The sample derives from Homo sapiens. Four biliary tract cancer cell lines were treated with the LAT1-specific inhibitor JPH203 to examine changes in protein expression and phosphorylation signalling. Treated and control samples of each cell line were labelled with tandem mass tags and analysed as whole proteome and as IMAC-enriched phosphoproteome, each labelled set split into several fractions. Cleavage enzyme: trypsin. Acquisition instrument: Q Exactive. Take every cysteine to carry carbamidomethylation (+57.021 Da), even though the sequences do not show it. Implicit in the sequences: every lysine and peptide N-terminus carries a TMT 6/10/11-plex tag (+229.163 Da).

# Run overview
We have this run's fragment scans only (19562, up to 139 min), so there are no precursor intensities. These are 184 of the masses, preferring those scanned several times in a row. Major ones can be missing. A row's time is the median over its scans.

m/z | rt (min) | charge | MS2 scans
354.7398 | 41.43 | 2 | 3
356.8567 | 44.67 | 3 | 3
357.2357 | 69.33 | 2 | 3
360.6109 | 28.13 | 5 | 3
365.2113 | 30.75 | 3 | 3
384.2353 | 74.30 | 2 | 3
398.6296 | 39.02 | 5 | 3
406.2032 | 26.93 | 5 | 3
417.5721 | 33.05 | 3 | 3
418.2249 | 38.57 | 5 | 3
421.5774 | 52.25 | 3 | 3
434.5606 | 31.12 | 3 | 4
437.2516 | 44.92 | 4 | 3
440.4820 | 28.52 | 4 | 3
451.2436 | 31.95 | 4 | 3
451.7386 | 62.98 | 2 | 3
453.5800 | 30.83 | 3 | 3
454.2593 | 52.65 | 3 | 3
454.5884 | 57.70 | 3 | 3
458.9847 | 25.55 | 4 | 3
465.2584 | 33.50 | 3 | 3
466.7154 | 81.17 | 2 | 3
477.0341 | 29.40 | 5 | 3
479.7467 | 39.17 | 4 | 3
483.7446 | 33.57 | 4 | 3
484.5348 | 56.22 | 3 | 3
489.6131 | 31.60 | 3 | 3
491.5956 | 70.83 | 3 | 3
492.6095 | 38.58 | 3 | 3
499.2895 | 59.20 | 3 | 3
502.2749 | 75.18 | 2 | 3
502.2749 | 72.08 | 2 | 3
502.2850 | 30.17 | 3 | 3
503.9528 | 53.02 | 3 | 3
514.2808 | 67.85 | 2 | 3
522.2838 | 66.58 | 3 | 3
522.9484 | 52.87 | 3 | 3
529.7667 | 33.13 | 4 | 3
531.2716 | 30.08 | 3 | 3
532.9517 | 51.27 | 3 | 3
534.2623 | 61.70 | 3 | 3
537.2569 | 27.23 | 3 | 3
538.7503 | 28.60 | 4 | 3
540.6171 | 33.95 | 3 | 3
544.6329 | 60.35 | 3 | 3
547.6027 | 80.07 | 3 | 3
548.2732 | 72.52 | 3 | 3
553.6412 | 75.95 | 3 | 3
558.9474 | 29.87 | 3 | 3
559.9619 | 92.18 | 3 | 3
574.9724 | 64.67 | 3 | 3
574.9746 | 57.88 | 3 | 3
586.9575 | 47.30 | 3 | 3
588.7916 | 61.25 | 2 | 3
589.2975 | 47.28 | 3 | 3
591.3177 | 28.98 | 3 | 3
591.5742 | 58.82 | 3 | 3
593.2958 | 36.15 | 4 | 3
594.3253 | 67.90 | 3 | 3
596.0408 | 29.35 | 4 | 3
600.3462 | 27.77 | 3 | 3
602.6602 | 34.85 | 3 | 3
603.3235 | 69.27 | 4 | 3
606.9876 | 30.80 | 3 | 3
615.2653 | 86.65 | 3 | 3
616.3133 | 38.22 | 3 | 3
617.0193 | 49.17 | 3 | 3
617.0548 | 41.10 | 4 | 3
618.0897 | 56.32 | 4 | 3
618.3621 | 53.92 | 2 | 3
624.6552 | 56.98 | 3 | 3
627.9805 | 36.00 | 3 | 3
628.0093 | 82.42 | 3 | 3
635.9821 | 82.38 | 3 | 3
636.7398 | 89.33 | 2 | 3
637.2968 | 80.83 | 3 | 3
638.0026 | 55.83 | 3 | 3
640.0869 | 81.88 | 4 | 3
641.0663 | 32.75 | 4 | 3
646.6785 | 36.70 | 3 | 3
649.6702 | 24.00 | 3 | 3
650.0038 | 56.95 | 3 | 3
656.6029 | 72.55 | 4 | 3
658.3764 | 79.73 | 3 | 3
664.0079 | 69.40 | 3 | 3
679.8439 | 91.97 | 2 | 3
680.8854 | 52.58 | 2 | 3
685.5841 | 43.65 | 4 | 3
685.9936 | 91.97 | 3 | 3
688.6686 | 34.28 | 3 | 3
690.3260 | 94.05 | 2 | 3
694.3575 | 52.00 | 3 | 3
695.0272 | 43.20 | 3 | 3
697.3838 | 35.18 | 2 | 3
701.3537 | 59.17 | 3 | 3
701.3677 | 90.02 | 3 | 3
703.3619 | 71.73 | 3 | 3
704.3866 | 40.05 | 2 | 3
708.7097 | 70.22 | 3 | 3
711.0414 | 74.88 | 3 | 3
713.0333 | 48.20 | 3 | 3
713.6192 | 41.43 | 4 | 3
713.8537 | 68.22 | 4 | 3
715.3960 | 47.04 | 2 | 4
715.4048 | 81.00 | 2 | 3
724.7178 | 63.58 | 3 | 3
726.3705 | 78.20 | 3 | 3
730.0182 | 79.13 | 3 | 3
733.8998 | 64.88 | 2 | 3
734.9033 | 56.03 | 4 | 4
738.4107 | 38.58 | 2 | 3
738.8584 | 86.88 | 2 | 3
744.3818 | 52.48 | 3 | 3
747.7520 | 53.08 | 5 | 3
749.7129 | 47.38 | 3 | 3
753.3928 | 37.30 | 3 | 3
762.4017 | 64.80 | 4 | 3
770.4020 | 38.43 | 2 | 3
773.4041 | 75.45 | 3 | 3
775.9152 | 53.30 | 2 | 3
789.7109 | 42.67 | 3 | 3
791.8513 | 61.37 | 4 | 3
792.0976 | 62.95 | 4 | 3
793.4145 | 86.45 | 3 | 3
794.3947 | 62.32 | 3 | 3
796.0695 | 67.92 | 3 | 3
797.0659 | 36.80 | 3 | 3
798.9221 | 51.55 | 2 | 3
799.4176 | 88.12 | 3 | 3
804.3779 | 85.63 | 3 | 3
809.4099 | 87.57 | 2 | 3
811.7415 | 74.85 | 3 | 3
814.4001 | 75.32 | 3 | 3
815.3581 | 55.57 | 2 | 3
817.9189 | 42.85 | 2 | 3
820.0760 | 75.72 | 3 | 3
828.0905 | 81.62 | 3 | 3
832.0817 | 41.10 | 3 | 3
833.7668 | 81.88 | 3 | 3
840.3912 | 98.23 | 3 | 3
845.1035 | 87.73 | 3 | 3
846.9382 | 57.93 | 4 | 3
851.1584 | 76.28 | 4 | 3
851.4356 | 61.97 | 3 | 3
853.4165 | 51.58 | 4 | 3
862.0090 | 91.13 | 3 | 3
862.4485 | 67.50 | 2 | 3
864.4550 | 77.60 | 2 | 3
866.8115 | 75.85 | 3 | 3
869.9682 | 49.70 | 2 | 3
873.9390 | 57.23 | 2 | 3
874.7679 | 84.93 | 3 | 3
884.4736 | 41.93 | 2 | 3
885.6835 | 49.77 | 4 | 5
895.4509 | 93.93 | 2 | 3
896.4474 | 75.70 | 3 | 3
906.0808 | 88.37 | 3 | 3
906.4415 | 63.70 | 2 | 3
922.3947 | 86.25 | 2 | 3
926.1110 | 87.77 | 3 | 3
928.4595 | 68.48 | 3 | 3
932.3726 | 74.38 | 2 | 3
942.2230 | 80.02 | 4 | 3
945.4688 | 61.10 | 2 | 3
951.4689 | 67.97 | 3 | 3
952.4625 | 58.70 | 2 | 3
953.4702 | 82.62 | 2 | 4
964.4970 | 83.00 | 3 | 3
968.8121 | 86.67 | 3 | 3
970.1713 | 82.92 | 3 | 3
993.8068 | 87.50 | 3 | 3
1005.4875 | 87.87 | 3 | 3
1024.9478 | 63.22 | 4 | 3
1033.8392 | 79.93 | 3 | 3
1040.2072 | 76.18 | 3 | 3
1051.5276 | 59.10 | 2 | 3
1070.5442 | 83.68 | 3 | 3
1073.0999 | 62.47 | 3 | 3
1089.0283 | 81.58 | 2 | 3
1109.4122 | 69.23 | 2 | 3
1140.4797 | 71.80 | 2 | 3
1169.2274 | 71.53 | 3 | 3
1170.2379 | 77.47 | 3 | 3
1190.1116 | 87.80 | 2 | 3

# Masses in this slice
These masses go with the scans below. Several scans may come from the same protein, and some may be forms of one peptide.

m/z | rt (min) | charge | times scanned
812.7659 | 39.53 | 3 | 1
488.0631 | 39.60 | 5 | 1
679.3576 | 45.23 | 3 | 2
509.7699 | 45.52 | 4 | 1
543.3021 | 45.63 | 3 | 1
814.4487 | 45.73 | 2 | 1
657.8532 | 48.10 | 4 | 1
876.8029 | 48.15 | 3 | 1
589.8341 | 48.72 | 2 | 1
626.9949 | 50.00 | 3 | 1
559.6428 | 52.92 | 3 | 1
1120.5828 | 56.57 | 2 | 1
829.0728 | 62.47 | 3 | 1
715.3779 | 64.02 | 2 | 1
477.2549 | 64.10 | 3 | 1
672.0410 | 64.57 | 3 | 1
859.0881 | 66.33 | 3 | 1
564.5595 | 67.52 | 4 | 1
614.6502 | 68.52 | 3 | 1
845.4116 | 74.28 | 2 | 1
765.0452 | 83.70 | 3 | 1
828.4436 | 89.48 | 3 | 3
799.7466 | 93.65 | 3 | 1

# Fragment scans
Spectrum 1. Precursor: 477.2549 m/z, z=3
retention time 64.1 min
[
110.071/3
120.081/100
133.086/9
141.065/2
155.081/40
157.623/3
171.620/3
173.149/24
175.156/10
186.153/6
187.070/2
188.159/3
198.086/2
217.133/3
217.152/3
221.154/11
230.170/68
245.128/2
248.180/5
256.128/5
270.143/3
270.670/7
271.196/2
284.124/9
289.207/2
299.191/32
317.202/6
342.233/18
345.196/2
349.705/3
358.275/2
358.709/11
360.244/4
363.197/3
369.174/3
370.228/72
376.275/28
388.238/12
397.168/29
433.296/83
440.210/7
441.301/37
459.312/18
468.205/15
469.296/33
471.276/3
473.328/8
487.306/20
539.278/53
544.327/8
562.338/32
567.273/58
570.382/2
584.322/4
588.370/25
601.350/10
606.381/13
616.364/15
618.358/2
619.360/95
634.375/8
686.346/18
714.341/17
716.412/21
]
Call: S(+79.97)AVFPGEGK (near certain)
Protein: Pleckstrin homology domain-containing family A member 6 (PLEKHA6, Q9Y2H5)
Annotated peaks: imm. F 120.08, y4 619.36, y2 433.30, b2-H3PO4 370.23, tag ion 230.17, b3 567.27, a3 539.28, int. PG 155.08, b3-H3PO4 469.30, y3 562.34, b1 397.17, y1 376.28, y5 716.41, a4 686.35, b4 714.34, b4-H3PO4 616.36, b2 468.21, y5++ 358.71, y4-H2O 601.35, int. PGE 284.12, y3-H2O 544.33, a2 440.21, a1 369.17, int. FP-CO 217.13, y5-H2O++ 349.71, y2++ 217.15, int. FP 245.13, int. GE 187.07

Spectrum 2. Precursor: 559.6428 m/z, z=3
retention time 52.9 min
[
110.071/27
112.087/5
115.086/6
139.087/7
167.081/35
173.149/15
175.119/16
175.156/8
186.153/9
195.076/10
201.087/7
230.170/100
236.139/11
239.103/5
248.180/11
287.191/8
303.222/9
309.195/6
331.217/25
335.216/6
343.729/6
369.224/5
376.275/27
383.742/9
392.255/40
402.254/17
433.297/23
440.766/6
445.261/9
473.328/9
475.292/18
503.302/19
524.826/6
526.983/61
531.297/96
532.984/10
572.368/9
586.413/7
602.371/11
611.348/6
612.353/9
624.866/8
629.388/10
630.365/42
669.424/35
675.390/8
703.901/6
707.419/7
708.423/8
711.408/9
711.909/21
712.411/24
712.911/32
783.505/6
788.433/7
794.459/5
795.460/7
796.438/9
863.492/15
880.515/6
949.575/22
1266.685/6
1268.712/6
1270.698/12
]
Call: unassigned

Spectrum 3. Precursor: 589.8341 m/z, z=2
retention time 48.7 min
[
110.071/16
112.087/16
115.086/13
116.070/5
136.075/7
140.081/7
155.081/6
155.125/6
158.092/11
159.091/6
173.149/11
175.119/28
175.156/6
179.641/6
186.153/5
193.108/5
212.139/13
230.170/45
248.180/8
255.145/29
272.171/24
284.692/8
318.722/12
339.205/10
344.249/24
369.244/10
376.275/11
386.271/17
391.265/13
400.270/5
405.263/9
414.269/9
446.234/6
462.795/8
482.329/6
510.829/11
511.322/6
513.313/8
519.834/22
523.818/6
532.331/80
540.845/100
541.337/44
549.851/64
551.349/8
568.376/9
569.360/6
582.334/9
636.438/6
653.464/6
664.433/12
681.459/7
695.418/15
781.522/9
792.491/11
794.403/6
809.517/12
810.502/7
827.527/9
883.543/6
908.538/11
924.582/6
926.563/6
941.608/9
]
Call: RLS(+79.97)LQPR (near certain)
Protein: Pleckstrin homology domain-containing family A member 6 (PLEKHA6, Q9Y2H5)
Annotated peaks: parent-H3PO4++ 540.85, tag ion 230.17, y2-NH3 255.15, y1 175.12, y2 272.17, b1 386.27, imm. R-NH3 112.09, y6-H3PO4 695.42, b5-H3PO4 809.52, y1-NH3 158.09, int. LQP 339.21, b3-H3PO4 568.38, b5-H3PO4++ 405.26, y5-H3PO4 582.33, y4 513.31, b4-H3PO4 681.46, b2-NH3 482.33

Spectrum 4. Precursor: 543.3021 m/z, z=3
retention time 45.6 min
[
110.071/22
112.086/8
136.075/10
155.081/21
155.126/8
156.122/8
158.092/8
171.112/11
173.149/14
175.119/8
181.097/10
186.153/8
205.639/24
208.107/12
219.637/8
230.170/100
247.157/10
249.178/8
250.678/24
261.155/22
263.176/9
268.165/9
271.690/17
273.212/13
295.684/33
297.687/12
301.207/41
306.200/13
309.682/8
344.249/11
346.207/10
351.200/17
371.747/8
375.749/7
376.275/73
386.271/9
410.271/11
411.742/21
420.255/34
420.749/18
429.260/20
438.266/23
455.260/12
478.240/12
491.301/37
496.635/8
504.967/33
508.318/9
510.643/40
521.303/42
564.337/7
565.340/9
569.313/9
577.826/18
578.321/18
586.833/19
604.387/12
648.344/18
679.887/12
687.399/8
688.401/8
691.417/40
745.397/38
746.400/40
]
Call: RRS(+79.97)LDSIDK (likely); else RRSLDS(+79.97)IDK (long shot); else RRS(+79.97)LDSLDK (long shot)
Protein: Protein furry homolog-like (FRYL, O94915) (or a close relative)
Annotated peaks, taking the likeliest candidate: tag ion 230.17, y1 376.28, parent-H3PO4+++ 510.64, y4 691.42, y2 491.30, b5-H3PO4++ 420.26, b8-H3PO4++ 577.83, b2++ 271.69, b3-H3PO4++ 306.20, y3 604.39, b2-NH3++ 263.18, b1 386.27, imm. R-NH3 112.09

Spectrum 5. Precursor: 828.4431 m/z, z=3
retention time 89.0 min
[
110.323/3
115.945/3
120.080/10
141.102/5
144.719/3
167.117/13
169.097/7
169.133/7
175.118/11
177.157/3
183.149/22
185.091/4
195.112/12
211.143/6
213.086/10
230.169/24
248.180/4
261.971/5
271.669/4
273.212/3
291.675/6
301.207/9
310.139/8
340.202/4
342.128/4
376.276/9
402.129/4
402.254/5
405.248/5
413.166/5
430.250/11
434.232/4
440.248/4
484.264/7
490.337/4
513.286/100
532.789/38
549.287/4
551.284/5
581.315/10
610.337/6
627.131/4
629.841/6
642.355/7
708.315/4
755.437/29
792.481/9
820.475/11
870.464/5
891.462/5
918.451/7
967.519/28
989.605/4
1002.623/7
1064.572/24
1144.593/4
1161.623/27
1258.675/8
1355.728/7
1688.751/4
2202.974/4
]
Call: AET(+79.97)PPLPIPPPPPDIQPLER (near certain)
Protein: Homeobox and leucine zipper protein Homez (HOMEZ, Q8IX15)
Annotated peaks: b3-H3PO4 513.29, y9++ 532.79, y6 755.44, y8 967.52, y10 1161.62, tag ion 230.17, y9 1064.57, int. PL-CO 183.15, int. PP-CO 167.12, int. PP 195.11, b6-H3PO4 820.48, y1 175.12, b2 430.25, y10++ 581.32, int. PD 213.09, b1 301.21, int. PPD 310.14, y11 1258.68, y8++ 484.26, y5 642.36, b6 918.45, y12 1355.73, b4-H3PO4 610.34, int. PL 211.14, y11++ 629.84, a2 402.25, y7 870.46, int. PPLP 405.25, int. PPDIQ 551.28, b4 708.32, int. PD-CO 185.09, y10-NH3 1144.59, a1 273.21

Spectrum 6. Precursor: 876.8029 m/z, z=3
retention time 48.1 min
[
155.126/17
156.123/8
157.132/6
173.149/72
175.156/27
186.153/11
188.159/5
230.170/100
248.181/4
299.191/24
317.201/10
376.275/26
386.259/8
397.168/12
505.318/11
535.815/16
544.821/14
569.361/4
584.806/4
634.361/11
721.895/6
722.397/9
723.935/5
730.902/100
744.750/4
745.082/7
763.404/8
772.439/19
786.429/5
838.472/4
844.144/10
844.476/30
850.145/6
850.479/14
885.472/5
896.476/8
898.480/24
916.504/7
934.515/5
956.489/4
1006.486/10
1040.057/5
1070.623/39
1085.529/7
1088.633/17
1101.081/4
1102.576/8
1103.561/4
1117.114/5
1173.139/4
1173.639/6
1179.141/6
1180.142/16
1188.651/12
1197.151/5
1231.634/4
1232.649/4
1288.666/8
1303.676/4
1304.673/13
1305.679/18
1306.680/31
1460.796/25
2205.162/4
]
Call: S(+79.97)PTKTDPKNEEEEK (near certain)
Protein: DBIRD complex subunit ZNF326 (ZNF326, Q5BKZ1)
Annotated peaks: tag ion 230.17, y8++ 730.90, b6-H3PO4 1070.62, y1 376.28, y8 1460.80, int. PTKTD 772.44, b6-H3PO4++ 535.82, b1 397.17, y3 634.36, y2 505.32, parent-H3PO4+++ 844.14, y6 1006.49, y8-H2O++ isotope 722.40, y4 763.40, y13+++ isotope 745.08, y8-H2O++ 721.90, b4-H2O 934.52, int. PKNEEE 956.49, int. PKN 569.36, b6++ 584.81, y13+++ 744.75

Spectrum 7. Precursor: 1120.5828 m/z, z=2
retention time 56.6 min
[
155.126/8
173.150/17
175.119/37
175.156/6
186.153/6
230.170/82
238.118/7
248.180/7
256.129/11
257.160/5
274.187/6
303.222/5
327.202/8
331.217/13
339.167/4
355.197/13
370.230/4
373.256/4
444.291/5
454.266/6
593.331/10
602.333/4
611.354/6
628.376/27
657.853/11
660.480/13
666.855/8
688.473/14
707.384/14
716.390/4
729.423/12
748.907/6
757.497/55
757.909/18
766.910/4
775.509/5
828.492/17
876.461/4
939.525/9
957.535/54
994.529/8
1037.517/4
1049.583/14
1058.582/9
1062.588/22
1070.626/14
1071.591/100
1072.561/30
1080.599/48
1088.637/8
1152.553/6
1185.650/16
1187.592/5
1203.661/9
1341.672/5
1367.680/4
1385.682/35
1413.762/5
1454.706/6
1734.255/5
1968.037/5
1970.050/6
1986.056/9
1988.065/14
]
Call: TKS(+79.97)PTDDEVTPSAVVR (very likely); else TKSPT(+79.97)DDEVTPSAVVR (long shot)
Protein: Pleckstrin homology domain-containing family A member 6 (PLEKHA6, Q9Y2H5)
Annotated peaks, taking the likeliest candidate: parent-H3PO4++ 1071.59, tag ion 230.17, b3-H3PO4 757.50, y9 957.54, y1 175.12, y13 1385.68, y10 1072.56, y6 628.38, b10-H3PO4++ 757.91, y8 828.49, b7-H3PO4 1185.65, b6-H3PO4 1070.63, b9-H3PO4++ 707.38, b2 688.47, int. PSAV 355.20, a2 660.48, b1 331.22, y7 729.42, b8-H3PO4++ 657.85, int. PSA 256.13, y9-H2O 939.53, int. PSA-H2O 238.12, y6-NH3 611.35, y14-H3PO4 1454.71, y2 274.19, int. PSAVV 454.27, y11 1187.59, y2-NH3 257.16, a1 303.22, b9-H3PO4 1413.76, y4 444.29, y13-H2O 1367.68, y3 373.26

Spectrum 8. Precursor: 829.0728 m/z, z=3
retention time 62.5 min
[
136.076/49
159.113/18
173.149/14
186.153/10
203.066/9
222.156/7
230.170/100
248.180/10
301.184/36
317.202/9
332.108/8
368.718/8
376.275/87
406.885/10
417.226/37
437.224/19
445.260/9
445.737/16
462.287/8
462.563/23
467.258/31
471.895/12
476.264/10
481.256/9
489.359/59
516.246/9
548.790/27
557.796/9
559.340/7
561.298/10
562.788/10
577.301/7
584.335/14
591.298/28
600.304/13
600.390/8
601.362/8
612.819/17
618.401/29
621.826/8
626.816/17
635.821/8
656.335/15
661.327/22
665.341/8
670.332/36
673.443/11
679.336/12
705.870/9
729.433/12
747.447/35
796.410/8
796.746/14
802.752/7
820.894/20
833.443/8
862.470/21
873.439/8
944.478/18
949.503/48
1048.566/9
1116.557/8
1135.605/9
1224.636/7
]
Call: SQRYS(+79.97)GAYGASVSDEELK (near certain)
Protein: MICOS complex subunit MIC19 (CHCHD3, Q9NX63)
Annotated peaks: tag ion 230.17, y1 376.28, y2 489.36, imm. Y 136.08, y6 949.50, b5-H3PO4++ 417.23, b3++ 301.18, b11-H3PO4++ 670.33, y4 747.45, y3 618.40, b9-H3PO4++ 591.30, y5 862.47, b14-H3PO4++ 820.89, b10-H3PO4++ 626.82, b6-H3PO4++ 445.74, b3-NH3 584.34, parent-H3PO4+++ isotope 796.75, y4-H2O 729.43, b8-H3PO4++ 562.79, b2 445.26, y8 1135.61, b7-H3PO4++ 481.26, int. SD 203.07, y7 1048.57, b1 317.20, y3-H2O 600.39, parent-H3PO4+++ 796.41, b5-H3PO4 833.44, b3 601.36, int. SDE 332.11

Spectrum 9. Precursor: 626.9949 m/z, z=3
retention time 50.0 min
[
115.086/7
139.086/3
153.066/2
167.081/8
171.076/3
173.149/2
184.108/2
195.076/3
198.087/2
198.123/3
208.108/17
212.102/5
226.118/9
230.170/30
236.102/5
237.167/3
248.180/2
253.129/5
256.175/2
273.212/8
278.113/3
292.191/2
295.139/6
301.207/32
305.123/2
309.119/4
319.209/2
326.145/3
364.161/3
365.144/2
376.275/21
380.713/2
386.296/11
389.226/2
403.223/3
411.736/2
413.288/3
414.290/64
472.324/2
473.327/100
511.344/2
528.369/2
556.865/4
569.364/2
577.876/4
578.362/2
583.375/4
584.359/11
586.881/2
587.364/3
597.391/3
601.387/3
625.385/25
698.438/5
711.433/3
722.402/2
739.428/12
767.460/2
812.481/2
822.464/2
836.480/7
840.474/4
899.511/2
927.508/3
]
Call: ALPNNTSSS(+79.97)PQPK (likely); else ALPNNTSS(+79.97)SPQPK (long shot)
Protein: Cellular tumor antigen p53 (TP53, P04637)
Annotated peaks, taking the likeliest candidate: y2 473.33, b2 414.29, b1 301.21, tag ion 230.17, b4 625.39, y1 376.28, b5 739.43, y3-NH3 584.36, a2 386.30, int. PQ 226.12, a1 273.21, int. PN 212.10, y4 698.44, b6 840.47, y3-H2O 583.38, a4 597.39, int. PQ-CO 198.12, int. PNN 326.15, y3 601.39, a5 711.43, b7 927.51, y2++ 237.17, a6 812.48, b5-NH3 722.40, a7 899.51, y5-H3PO4 767.46, b3 511.34, int. PN-CO 184.11, b6-H2O 822.46

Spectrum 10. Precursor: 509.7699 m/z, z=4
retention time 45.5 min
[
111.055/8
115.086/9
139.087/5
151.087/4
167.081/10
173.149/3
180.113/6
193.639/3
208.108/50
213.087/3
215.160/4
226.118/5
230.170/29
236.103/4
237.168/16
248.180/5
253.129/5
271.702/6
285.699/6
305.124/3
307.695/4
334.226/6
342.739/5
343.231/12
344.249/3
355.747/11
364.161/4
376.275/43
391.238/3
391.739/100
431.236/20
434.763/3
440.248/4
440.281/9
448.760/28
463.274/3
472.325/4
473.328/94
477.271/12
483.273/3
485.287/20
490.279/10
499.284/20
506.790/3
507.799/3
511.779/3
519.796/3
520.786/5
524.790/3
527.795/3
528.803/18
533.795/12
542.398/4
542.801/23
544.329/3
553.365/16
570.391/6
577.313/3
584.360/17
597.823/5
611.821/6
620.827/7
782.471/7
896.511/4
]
Call: RALPN(+0.98)NTS(+79.97)SSPQPK (toss-up)
Protein: Cellular tumor antigen p53 (TP53, P04637), if the peptide is right
Annotated peaks: b5++ 391.74, y2 473.33, y1 376.28, tag ion 230.17, b6++ 448.76, b7++ 499.28, y3-NH3 584.36, y2++ 237.17, b3-NH3 553.37, b8-H3PO4++ 533.80, b7-H2O++ 490.28, b2-NH3 440.28, b10-H3PO4++ 620.83, b5 782.47, b3 570.39, b4++ 334.23, b3++ 285.70, int. PQ 226.12, a3 542.40, b6-NH3++ 440.25, b6 896.51, int. PN(+0.98) 213.09, b1++ 193.64, b9-H3PO4++ 577.31

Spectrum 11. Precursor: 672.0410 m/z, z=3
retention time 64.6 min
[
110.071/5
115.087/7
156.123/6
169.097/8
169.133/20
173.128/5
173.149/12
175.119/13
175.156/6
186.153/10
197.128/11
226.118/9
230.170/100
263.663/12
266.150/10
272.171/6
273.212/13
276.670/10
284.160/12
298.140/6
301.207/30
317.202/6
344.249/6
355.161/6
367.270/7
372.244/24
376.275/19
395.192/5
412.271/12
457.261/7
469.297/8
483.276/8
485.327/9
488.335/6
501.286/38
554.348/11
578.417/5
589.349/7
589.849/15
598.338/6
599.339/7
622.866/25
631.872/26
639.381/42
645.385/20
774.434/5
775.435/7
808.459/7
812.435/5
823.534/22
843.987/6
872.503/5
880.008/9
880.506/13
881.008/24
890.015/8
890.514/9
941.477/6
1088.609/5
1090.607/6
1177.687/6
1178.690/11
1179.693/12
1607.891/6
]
Call: AALS(+79.97)EEELEKK (near certain)
Protein: Eukaryotic translation initiation factor 4 gamma 1 (EIF4G1, Q04637)
Annotated peaks: tag ion 230.17, parent-H3PO4+++ 639.38, b1 301.21, b2 372.24, y1 376.28, a1 273.21, b4-H3PO4 554.35, b3 485.33, y2++ 367.27, a2 344.25, y4++ 488.34, b7-H3PO4 941.48, b6-H3PO4 812.44

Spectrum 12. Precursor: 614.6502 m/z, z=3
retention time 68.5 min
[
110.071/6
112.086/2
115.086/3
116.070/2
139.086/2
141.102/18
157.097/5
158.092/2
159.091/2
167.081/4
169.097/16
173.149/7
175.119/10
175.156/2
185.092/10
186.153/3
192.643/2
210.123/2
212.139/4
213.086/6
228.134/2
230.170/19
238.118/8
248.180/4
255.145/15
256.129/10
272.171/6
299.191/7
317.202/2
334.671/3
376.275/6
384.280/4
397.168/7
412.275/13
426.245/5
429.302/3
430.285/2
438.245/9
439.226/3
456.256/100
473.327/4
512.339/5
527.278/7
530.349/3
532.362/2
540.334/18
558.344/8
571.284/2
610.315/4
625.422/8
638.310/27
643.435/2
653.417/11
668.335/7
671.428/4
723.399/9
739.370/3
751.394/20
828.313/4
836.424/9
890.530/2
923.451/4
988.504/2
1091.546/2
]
Call: S(+79.97)LQLPASPAPDPSPR (near certain)
Protein: Pleckstrin homology domain-containing family A member 6 (PLEKHA6, Q9Y2H5)
Annotated peaks: y4 456.26, b3 638.31, b4 751.39, tag ion 230.17, b3-H3PO4 540.33, int. PA-CO 141.10, int. PA 169.10, y2-NH3 255.15, b2-H3PO4 412.28, b4-H3PO4 653.42, int. SP 185.09, int. PAS 256.13, y1 175.12, a4 723.40, y8 836.42, y4-H2O 438.25, int. PAS-H2O 238.12, b1 397.17, y6 668.34, int. PD 213.09, y2 272.17, int. SP-CO 157.10, a3 610.32, int. SP-H2O 167.08, y9 923.45, y6++ 334.67, y4-NH3 439.23, y7 739.37, y1-NH3 158.09, b7-H2O 988.50, imm. R-NH3 112.09, y11 1091.55, y5 571.28

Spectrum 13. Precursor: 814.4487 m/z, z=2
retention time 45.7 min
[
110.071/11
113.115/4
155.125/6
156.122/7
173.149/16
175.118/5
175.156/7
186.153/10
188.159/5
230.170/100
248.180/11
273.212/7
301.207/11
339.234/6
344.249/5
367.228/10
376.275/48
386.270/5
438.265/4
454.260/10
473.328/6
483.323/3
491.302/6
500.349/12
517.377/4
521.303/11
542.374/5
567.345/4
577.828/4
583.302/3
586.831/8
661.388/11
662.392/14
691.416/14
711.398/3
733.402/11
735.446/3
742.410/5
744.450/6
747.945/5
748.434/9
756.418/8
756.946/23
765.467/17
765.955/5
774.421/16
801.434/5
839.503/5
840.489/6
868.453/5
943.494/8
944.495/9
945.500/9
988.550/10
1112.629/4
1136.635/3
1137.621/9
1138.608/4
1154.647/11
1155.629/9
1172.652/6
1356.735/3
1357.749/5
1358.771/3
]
Call: RRS(+79.97)LDSIDK (very likely); else RRS(+79.97)LDSLDK (long shot)
Protein: Protein furry homolog-like (FRYL, O94915) (or a close relative)
Annotated peaks, taking the likeliest candidate: tag ion 230.17, y1 376.28, parent-H3PO4++ 765.47, y4 691.42, b8-H3PO4 1154.65, y7-H3PO4 988.55, y2 491.30, b1 386.27, b5-H3PO4 839.50, b2 542.37, b8-H3PO4++ 577.83

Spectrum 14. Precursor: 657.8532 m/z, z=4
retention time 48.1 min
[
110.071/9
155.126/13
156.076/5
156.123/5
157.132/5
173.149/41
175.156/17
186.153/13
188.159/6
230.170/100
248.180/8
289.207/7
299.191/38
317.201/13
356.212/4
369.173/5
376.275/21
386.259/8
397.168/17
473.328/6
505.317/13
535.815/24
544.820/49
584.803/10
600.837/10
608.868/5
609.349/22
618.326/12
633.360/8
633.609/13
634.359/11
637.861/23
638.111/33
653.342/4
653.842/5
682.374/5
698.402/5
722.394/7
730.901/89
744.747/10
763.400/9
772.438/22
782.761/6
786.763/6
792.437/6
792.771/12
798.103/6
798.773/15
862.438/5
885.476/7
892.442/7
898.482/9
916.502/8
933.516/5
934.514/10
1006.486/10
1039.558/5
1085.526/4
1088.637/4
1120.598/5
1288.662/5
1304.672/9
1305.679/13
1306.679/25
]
Same neutral mass as scan 6, at another charge and at about the same time. Recurring here: that scan's b6++, y1, y2, y3, y4, y6, y8++ and y13+++.
Call: S(+79.97)PTKTDPKNEEEEK (very likely)
Protein: DBIRD complex subunit ZNF326 (ZNF326, Q5BKZ1)
Annotated peaks: tag ion 230.17, y8++ 730.90, b6-H3PO4++ 535.82, int. PTKTD 772.44, y1 376.28, b1 397.17, parent-H3PO4++++ isotope 633.61, y2 505.32, y3 634.36, y6 1006.49, b6++ 584.80, y13+++ 744.75, b4-H2O 934.51, y4 763.40, parent-H3PO4++++ 633.36, y8-NH3++ 722.39, y5 892.44, a1 369.17, y7++ 682.37, int. PKNE 698.40

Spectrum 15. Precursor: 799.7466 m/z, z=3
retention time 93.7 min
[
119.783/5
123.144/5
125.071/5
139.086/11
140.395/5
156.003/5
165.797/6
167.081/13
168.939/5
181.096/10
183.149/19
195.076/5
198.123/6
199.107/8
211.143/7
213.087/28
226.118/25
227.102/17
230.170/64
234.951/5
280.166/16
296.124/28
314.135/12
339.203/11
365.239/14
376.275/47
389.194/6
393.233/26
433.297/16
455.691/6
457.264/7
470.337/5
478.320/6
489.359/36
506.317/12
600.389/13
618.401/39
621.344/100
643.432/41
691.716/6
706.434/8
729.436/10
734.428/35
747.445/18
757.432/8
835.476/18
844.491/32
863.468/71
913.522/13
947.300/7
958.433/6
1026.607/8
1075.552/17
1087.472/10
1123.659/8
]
Call: YIDLEPDTPLS(+79.97)PEELK (near certain)
Protein: Pleckstrin homology domain-containing family A member 6 (PLEKHA6, Q9Y2H5)
Annotated peaks: b3 621.34, b5 863.47, tag ion 230.17, y1 376.28, y3 618.40, y2 489.36, b4 734.43, y5 844.49, int. PD 213.09, int. PDT-H2O 296.12, b1 393.23, int. PL-CO 183.15, a5 835.48, y4 747.45, int. EP 227.10, b7 1075.55, a1 365.24, y3-H2O 600.39, y6-H3PO4 913.52, b2 506.32, int. PDT 314.14, int. TP-H2O 181.10, y4-H2O 729.44, int. TP 199.11, y8-H3PO4 1123.66, a4 706.43, y7-H3PO4 1026.61, int. PL 211.14, y6-H3PO4++ 457.26, a2 478.32

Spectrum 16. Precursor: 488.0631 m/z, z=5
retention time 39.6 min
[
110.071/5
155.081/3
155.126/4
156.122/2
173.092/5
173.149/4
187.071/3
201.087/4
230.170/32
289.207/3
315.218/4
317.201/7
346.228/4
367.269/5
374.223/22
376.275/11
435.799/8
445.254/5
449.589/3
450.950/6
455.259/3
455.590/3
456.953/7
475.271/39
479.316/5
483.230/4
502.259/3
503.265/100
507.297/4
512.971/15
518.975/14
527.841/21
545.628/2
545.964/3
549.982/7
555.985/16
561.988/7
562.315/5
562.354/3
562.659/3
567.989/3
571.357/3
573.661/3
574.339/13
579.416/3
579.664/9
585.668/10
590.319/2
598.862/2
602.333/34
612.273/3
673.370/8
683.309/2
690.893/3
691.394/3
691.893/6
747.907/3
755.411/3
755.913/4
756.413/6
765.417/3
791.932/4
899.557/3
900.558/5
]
Call: SGEVAEGEARS(+79.97)PSHKK (near certain)
Protein: E3 SUMO-protein ligase CBX4 (CBX4, O00257)
Annotated peaks: b3 503.27, a3 475.27, b4 602.33, tag ion 230.17, b2 374.22, y5++ 527.84, a4 574.34, y1 376.28, y3++ 435.80, b5 673.37, b1 317.20, int. AE-CO 173.09, y2++ 367.27, y4++ 479.32, imm. H 110.07, int. AE 201.09, a2 346.23, y6-H3PO4++ 562.35, y10+++ isotope 545.96, int. GE 187.07, a1 289.21, y10+++ 545.63

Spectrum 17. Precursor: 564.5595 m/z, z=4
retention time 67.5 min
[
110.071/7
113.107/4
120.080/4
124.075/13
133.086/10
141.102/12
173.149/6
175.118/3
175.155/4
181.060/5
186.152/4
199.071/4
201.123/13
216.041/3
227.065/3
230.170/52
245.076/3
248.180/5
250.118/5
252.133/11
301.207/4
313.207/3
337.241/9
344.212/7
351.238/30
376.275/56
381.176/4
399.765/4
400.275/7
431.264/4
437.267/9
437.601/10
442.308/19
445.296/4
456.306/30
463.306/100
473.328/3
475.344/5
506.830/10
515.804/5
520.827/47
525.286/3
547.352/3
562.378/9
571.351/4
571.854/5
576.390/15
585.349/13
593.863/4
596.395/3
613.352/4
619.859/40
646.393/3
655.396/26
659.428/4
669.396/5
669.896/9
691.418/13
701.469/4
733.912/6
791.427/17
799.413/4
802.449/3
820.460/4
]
Call: no confident match

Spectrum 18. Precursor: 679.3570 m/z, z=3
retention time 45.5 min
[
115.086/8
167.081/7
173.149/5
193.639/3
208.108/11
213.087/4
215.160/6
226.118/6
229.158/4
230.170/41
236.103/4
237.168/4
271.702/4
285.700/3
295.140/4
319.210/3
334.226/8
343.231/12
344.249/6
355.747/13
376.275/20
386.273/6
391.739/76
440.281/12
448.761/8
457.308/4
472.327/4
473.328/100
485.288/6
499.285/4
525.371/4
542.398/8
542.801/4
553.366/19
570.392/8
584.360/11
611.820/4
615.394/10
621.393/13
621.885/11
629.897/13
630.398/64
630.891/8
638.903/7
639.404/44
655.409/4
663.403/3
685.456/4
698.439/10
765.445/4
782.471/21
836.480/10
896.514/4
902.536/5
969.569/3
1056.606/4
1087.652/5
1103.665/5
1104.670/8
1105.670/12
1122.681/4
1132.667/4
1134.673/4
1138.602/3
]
Call: RALPN(+0.98)NT(+79.97)SSSPQPK (toss-up)
Protein: Cellular tumor antigen p53 (TP53, P04637), if the peptide is right
Annotated peaks: y2 473.33, b5++ 391.74, tag ion 230.17, b5 782.47, y1 376.28, b3-NH3 553.37, b2-NH3 440.28, y3-NH3 584.36, y4 698.44, a3 542.40, b3 570.39, b4++ 334.23, b6++ 448.76, int. PQ 226.12, b1 386.27, b5-NH3 765.45, b6 896.51, y2++ 237.17, int. PN(+0.98) 213.09, b2 457.31, b2++ 229.16, b1++ 193.64, b3++ 285.70

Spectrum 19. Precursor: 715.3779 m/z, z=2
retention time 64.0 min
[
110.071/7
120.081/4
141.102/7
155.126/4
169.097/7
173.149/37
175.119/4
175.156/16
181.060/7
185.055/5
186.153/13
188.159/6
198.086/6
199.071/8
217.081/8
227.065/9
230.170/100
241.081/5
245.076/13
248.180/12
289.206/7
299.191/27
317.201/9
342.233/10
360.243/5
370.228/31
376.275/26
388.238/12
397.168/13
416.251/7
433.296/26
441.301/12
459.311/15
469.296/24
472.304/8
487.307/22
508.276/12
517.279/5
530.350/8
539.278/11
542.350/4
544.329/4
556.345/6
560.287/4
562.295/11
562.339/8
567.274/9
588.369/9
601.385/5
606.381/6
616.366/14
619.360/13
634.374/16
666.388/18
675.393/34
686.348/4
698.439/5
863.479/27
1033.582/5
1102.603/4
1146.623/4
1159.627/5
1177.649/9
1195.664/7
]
The same neutral mass as scan 1, in a different charge state and at about the same time. The peaks in common include that scan's b1, b3, y1, y2, y3 and y4.
Call: S(+79.97)AVFPGEGK (near certain)
Protein: Pleckstrin homology domain-containing family A member 6 (PLEKHA6, Q9Y2H5)
Annotated peaks: tag ion 230.17, b2-H3PO4 370.23, y6 863.48, y2 433.30, y1 376.28, b3-H3PO4 469.30, parent-H3PO4++ 666.39, b4-H3PO4 616.37, b1 397.17, y4 619.36, a3 539.28, b3 567.27, y3 562.34, y8 1033.58, imm. F 120.08, y3-H2O 544.33

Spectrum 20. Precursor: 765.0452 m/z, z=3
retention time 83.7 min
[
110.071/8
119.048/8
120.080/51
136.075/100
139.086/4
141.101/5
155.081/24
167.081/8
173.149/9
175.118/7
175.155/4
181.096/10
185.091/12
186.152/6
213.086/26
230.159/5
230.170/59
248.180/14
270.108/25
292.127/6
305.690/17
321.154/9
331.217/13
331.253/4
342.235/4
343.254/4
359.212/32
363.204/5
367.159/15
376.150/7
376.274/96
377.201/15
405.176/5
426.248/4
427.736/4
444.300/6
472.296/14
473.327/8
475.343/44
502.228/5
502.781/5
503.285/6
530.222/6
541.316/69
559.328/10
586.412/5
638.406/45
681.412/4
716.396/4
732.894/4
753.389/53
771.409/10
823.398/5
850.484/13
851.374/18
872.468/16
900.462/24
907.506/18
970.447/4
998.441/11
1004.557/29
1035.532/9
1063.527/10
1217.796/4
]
Call: ELS(+79.97)PDFYQPGPDYVK (near certain)
Protein: Junctophilin-1 (JPH1, Q9HDC5)
Annotated peaks: imm. Y 136.08, y1 376.27, b3-H3PO4 541.32, tag ion 230.17, b5-H3PO4 753.39, imm. F 120.08, y3 638.41, y2 475.34, b1 359.21, y7 1004.56, int. PD 213.09, int. GPD 270.11, b6-H3PO4 900.46, int. PG 155.08, b5 851.37, y6 907.51, int. PGPD 367.16, b2 472.30, y5 850.48, a1 331.22, int. PD-CO 185.09, b6 998.44, b7-H3PO4 1063.53, int. PDY 376.15, a2 444.30, int. PGPDY 530.22, int. YQ 292.13, y7++ 502.78, a6 970.45

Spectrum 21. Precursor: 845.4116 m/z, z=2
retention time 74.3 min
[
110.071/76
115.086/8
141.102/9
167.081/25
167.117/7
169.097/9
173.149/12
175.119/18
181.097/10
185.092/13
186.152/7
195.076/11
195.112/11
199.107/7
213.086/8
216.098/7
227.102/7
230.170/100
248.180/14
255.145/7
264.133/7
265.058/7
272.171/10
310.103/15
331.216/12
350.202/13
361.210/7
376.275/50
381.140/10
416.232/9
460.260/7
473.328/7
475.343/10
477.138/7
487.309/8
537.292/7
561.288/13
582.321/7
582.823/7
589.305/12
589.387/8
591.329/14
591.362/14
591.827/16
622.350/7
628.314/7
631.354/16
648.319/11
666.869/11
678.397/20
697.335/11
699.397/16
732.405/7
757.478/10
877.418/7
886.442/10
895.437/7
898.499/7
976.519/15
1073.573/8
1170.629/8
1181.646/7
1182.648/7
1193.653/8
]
Call: unknown

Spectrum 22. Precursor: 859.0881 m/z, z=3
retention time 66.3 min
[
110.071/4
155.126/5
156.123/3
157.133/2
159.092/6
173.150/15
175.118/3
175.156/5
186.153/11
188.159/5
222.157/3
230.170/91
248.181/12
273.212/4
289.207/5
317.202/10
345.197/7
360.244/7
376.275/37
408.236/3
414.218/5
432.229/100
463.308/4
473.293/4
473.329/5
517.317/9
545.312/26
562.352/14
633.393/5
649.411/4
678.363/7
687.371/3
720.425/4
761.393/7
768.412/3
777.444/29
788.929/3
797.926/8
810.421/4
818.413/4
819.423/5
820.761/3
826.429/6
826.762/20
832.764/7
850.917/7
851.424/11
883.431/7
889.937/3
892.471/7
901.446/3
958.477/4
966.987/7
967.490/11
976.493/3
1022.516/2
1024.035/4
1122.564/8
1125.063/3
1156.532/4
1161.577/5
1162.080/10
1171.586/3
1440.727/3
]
Call: SDLPGS(+79.97)DKDTEDGSAWK (very likely)
Protein: Isoform 3 of Na(+)/H(+) exchange regulatory cofactor NHE-RF2 (NHERF2, Q15599-3) (or a close relative)
Annotated peaks: b2 432.23, tag ion 230.17, y1 376.28, y5 777.44, b3 545.31, y2 562.35, y14-H3PO4++ isotope 967.49, b12-H3PO4++ isotope 851.42, b1 317.20, a3 517.32, y10++ 797.93, y8 1122.56, b7-H3PO4 883.43, y14-H3PO4++ 966.99, b9-H3PO4++ 678.36, b12-H3PO4++ 850.92, y6 892.47, parent-H3PO4+++ 826.43, imm. W 159.09, y3 633.39, b2-H2O 414.22, a1 289.21, y4 720.43, int. DK 473.29, b6-H3PO4 768.41, y10-H2O++ 788.93

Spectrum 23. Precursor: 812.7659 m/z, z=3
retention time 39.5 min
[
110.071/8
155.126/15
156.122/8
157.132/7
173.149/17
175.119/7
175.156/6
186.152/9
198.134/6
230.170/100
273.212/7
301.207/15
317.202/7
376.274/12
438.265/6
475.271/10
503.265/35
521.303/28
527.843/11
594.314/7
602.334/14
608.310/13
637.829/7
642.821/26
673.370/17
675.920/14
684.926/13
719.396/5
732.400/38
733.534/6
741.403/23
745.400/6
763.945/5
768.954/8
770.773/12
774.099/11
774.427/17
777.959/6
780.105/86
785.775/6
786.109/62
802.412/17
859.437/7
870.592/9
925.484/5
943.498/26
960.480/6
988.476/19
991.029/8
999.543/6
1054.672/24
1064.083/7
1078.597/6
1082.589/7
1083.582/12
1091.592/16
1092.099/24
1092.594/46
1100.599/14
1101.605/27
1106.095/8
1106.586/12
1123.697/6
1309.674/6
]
The same neutral mass as scan 16, in a different charge state and at about the same time. The peaks in common include that scan's b1, b3, b4, b5, y1 and y5++.
Call: SGEVAEGEARS(+79.97)PSHKK (near certain)
Protein: E3 SUMO-protein ligase CBX4 (CBX4, O00257)
Annotated peaks: tag ion 230.17, parent-H3PO4+++ 780.11, b3 503.27, b11-H3PO4++ 642.82, y5 1054.67, b8 988.48, b6 802.41, b5 673.37, b4 602.33, y8-H3PO4++ 675.92, b10++ 608.31, y1 376.27, y5++ 527.84, a3 475.27, y3 870.59, y10-H3PO4++ 768.95, imm. H 110.07, b1 317.20, b7 859.44, a8 960.48, y2 733.53, y6-H3PO4 1123.70

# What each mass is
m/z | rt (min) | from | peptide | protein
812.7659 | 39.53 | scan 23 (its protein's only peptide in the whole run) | SGEVAEGEARS(+79.97)PSHKK | CBX4 (rests on one peptide)
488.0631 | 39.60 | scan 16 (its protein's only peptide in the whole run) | SGEVAEGEARS(+79.97)PSHKK | CBX4 (rests on one peptide)
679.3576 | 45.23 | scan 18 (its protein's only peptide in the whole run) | RALPN(+0.98)NT(+79.97)SSSPQPK (uncertain) | TP53, if the peptide is right (rests on one peptide)
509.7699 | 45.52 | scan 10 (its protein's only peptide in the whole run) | RALPN(+0.98)NTS(+79.97)SSPQPK (uncertain) | TP53, if the peptide is right (rests on one peptide)
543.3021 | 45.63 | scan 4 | RRS(+79.97)LDSIDK (site uncertain) | FRYL (or a close relative)
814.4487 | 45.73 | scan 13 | RRS(+79.97)LDSIDK | FRYL (or a close relative)
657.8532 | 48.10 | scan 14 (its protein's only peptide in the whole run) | S(+79.97)PTKTDPKNEEEEK | ZNF326 (rests on one peptide)
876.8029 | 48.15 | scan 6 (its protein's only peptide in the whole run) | S(+79.97)PTKTDPKNEEEEK | ZNF326 (rests on one peptide)
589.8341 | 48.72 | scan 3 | RLS(+79.97)LQPR | PLEKHA6
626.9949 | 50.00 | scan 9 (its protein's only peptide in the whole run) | ALPNNTSSS(+79.97)PQPK (site uncertain) | TP53 (rests on one peptide)
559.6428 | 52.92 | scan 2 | unlabelled | -
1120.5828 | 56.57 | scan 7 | TKS(+79.97)PTDDEVTPSAVVR (site uncertain) | PLEKHA6
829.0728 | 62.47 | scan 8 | SQRYS(+79.97)GAYGASVSDEELK | CHCHD3
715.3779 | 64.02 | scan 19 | S(+79.97)AVFPGEGK | PLEKHA6
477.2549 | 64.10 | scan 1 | S(+79.97)AVFPGEGK | PLEKHA6
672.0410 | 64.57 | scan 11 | AALS(+79.97)EEELEKK | EIF4G1
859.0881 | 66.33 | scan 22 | SDLPGS(+79.97)DKDTEDGSAWK | NHERF2 (or a close relative)
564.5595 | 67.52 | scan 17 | unlabelled | -
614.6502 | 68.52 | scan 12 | S(+79.97)LQLPASPAPDPSPR | PLEKHA6
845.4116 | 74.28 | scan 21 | unlabelled | -
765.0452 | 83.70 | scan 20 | ELS(+79.97)PDFYQPGPDYVK | JPH1
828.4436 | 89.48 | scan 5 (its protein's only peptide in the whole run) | AET(+79.97)PPLPIPPPPPDIQPLER | HOMEZ (rests on one peptide)
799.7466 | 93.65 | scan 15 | YIDLEPDTPLS(+79.97)PEELK | PLEKHA6

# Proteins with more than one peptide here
- Scans 1, 3, 7, 12, 15 and 19: 5 peptides of Pleckstrin homology domain-containing family A member 6 (PLEKHA6, Q9Y2H5). These scans cover residues 446-452, 775-790, 808-816, 842-856 and 930-945 of its 1048 residues.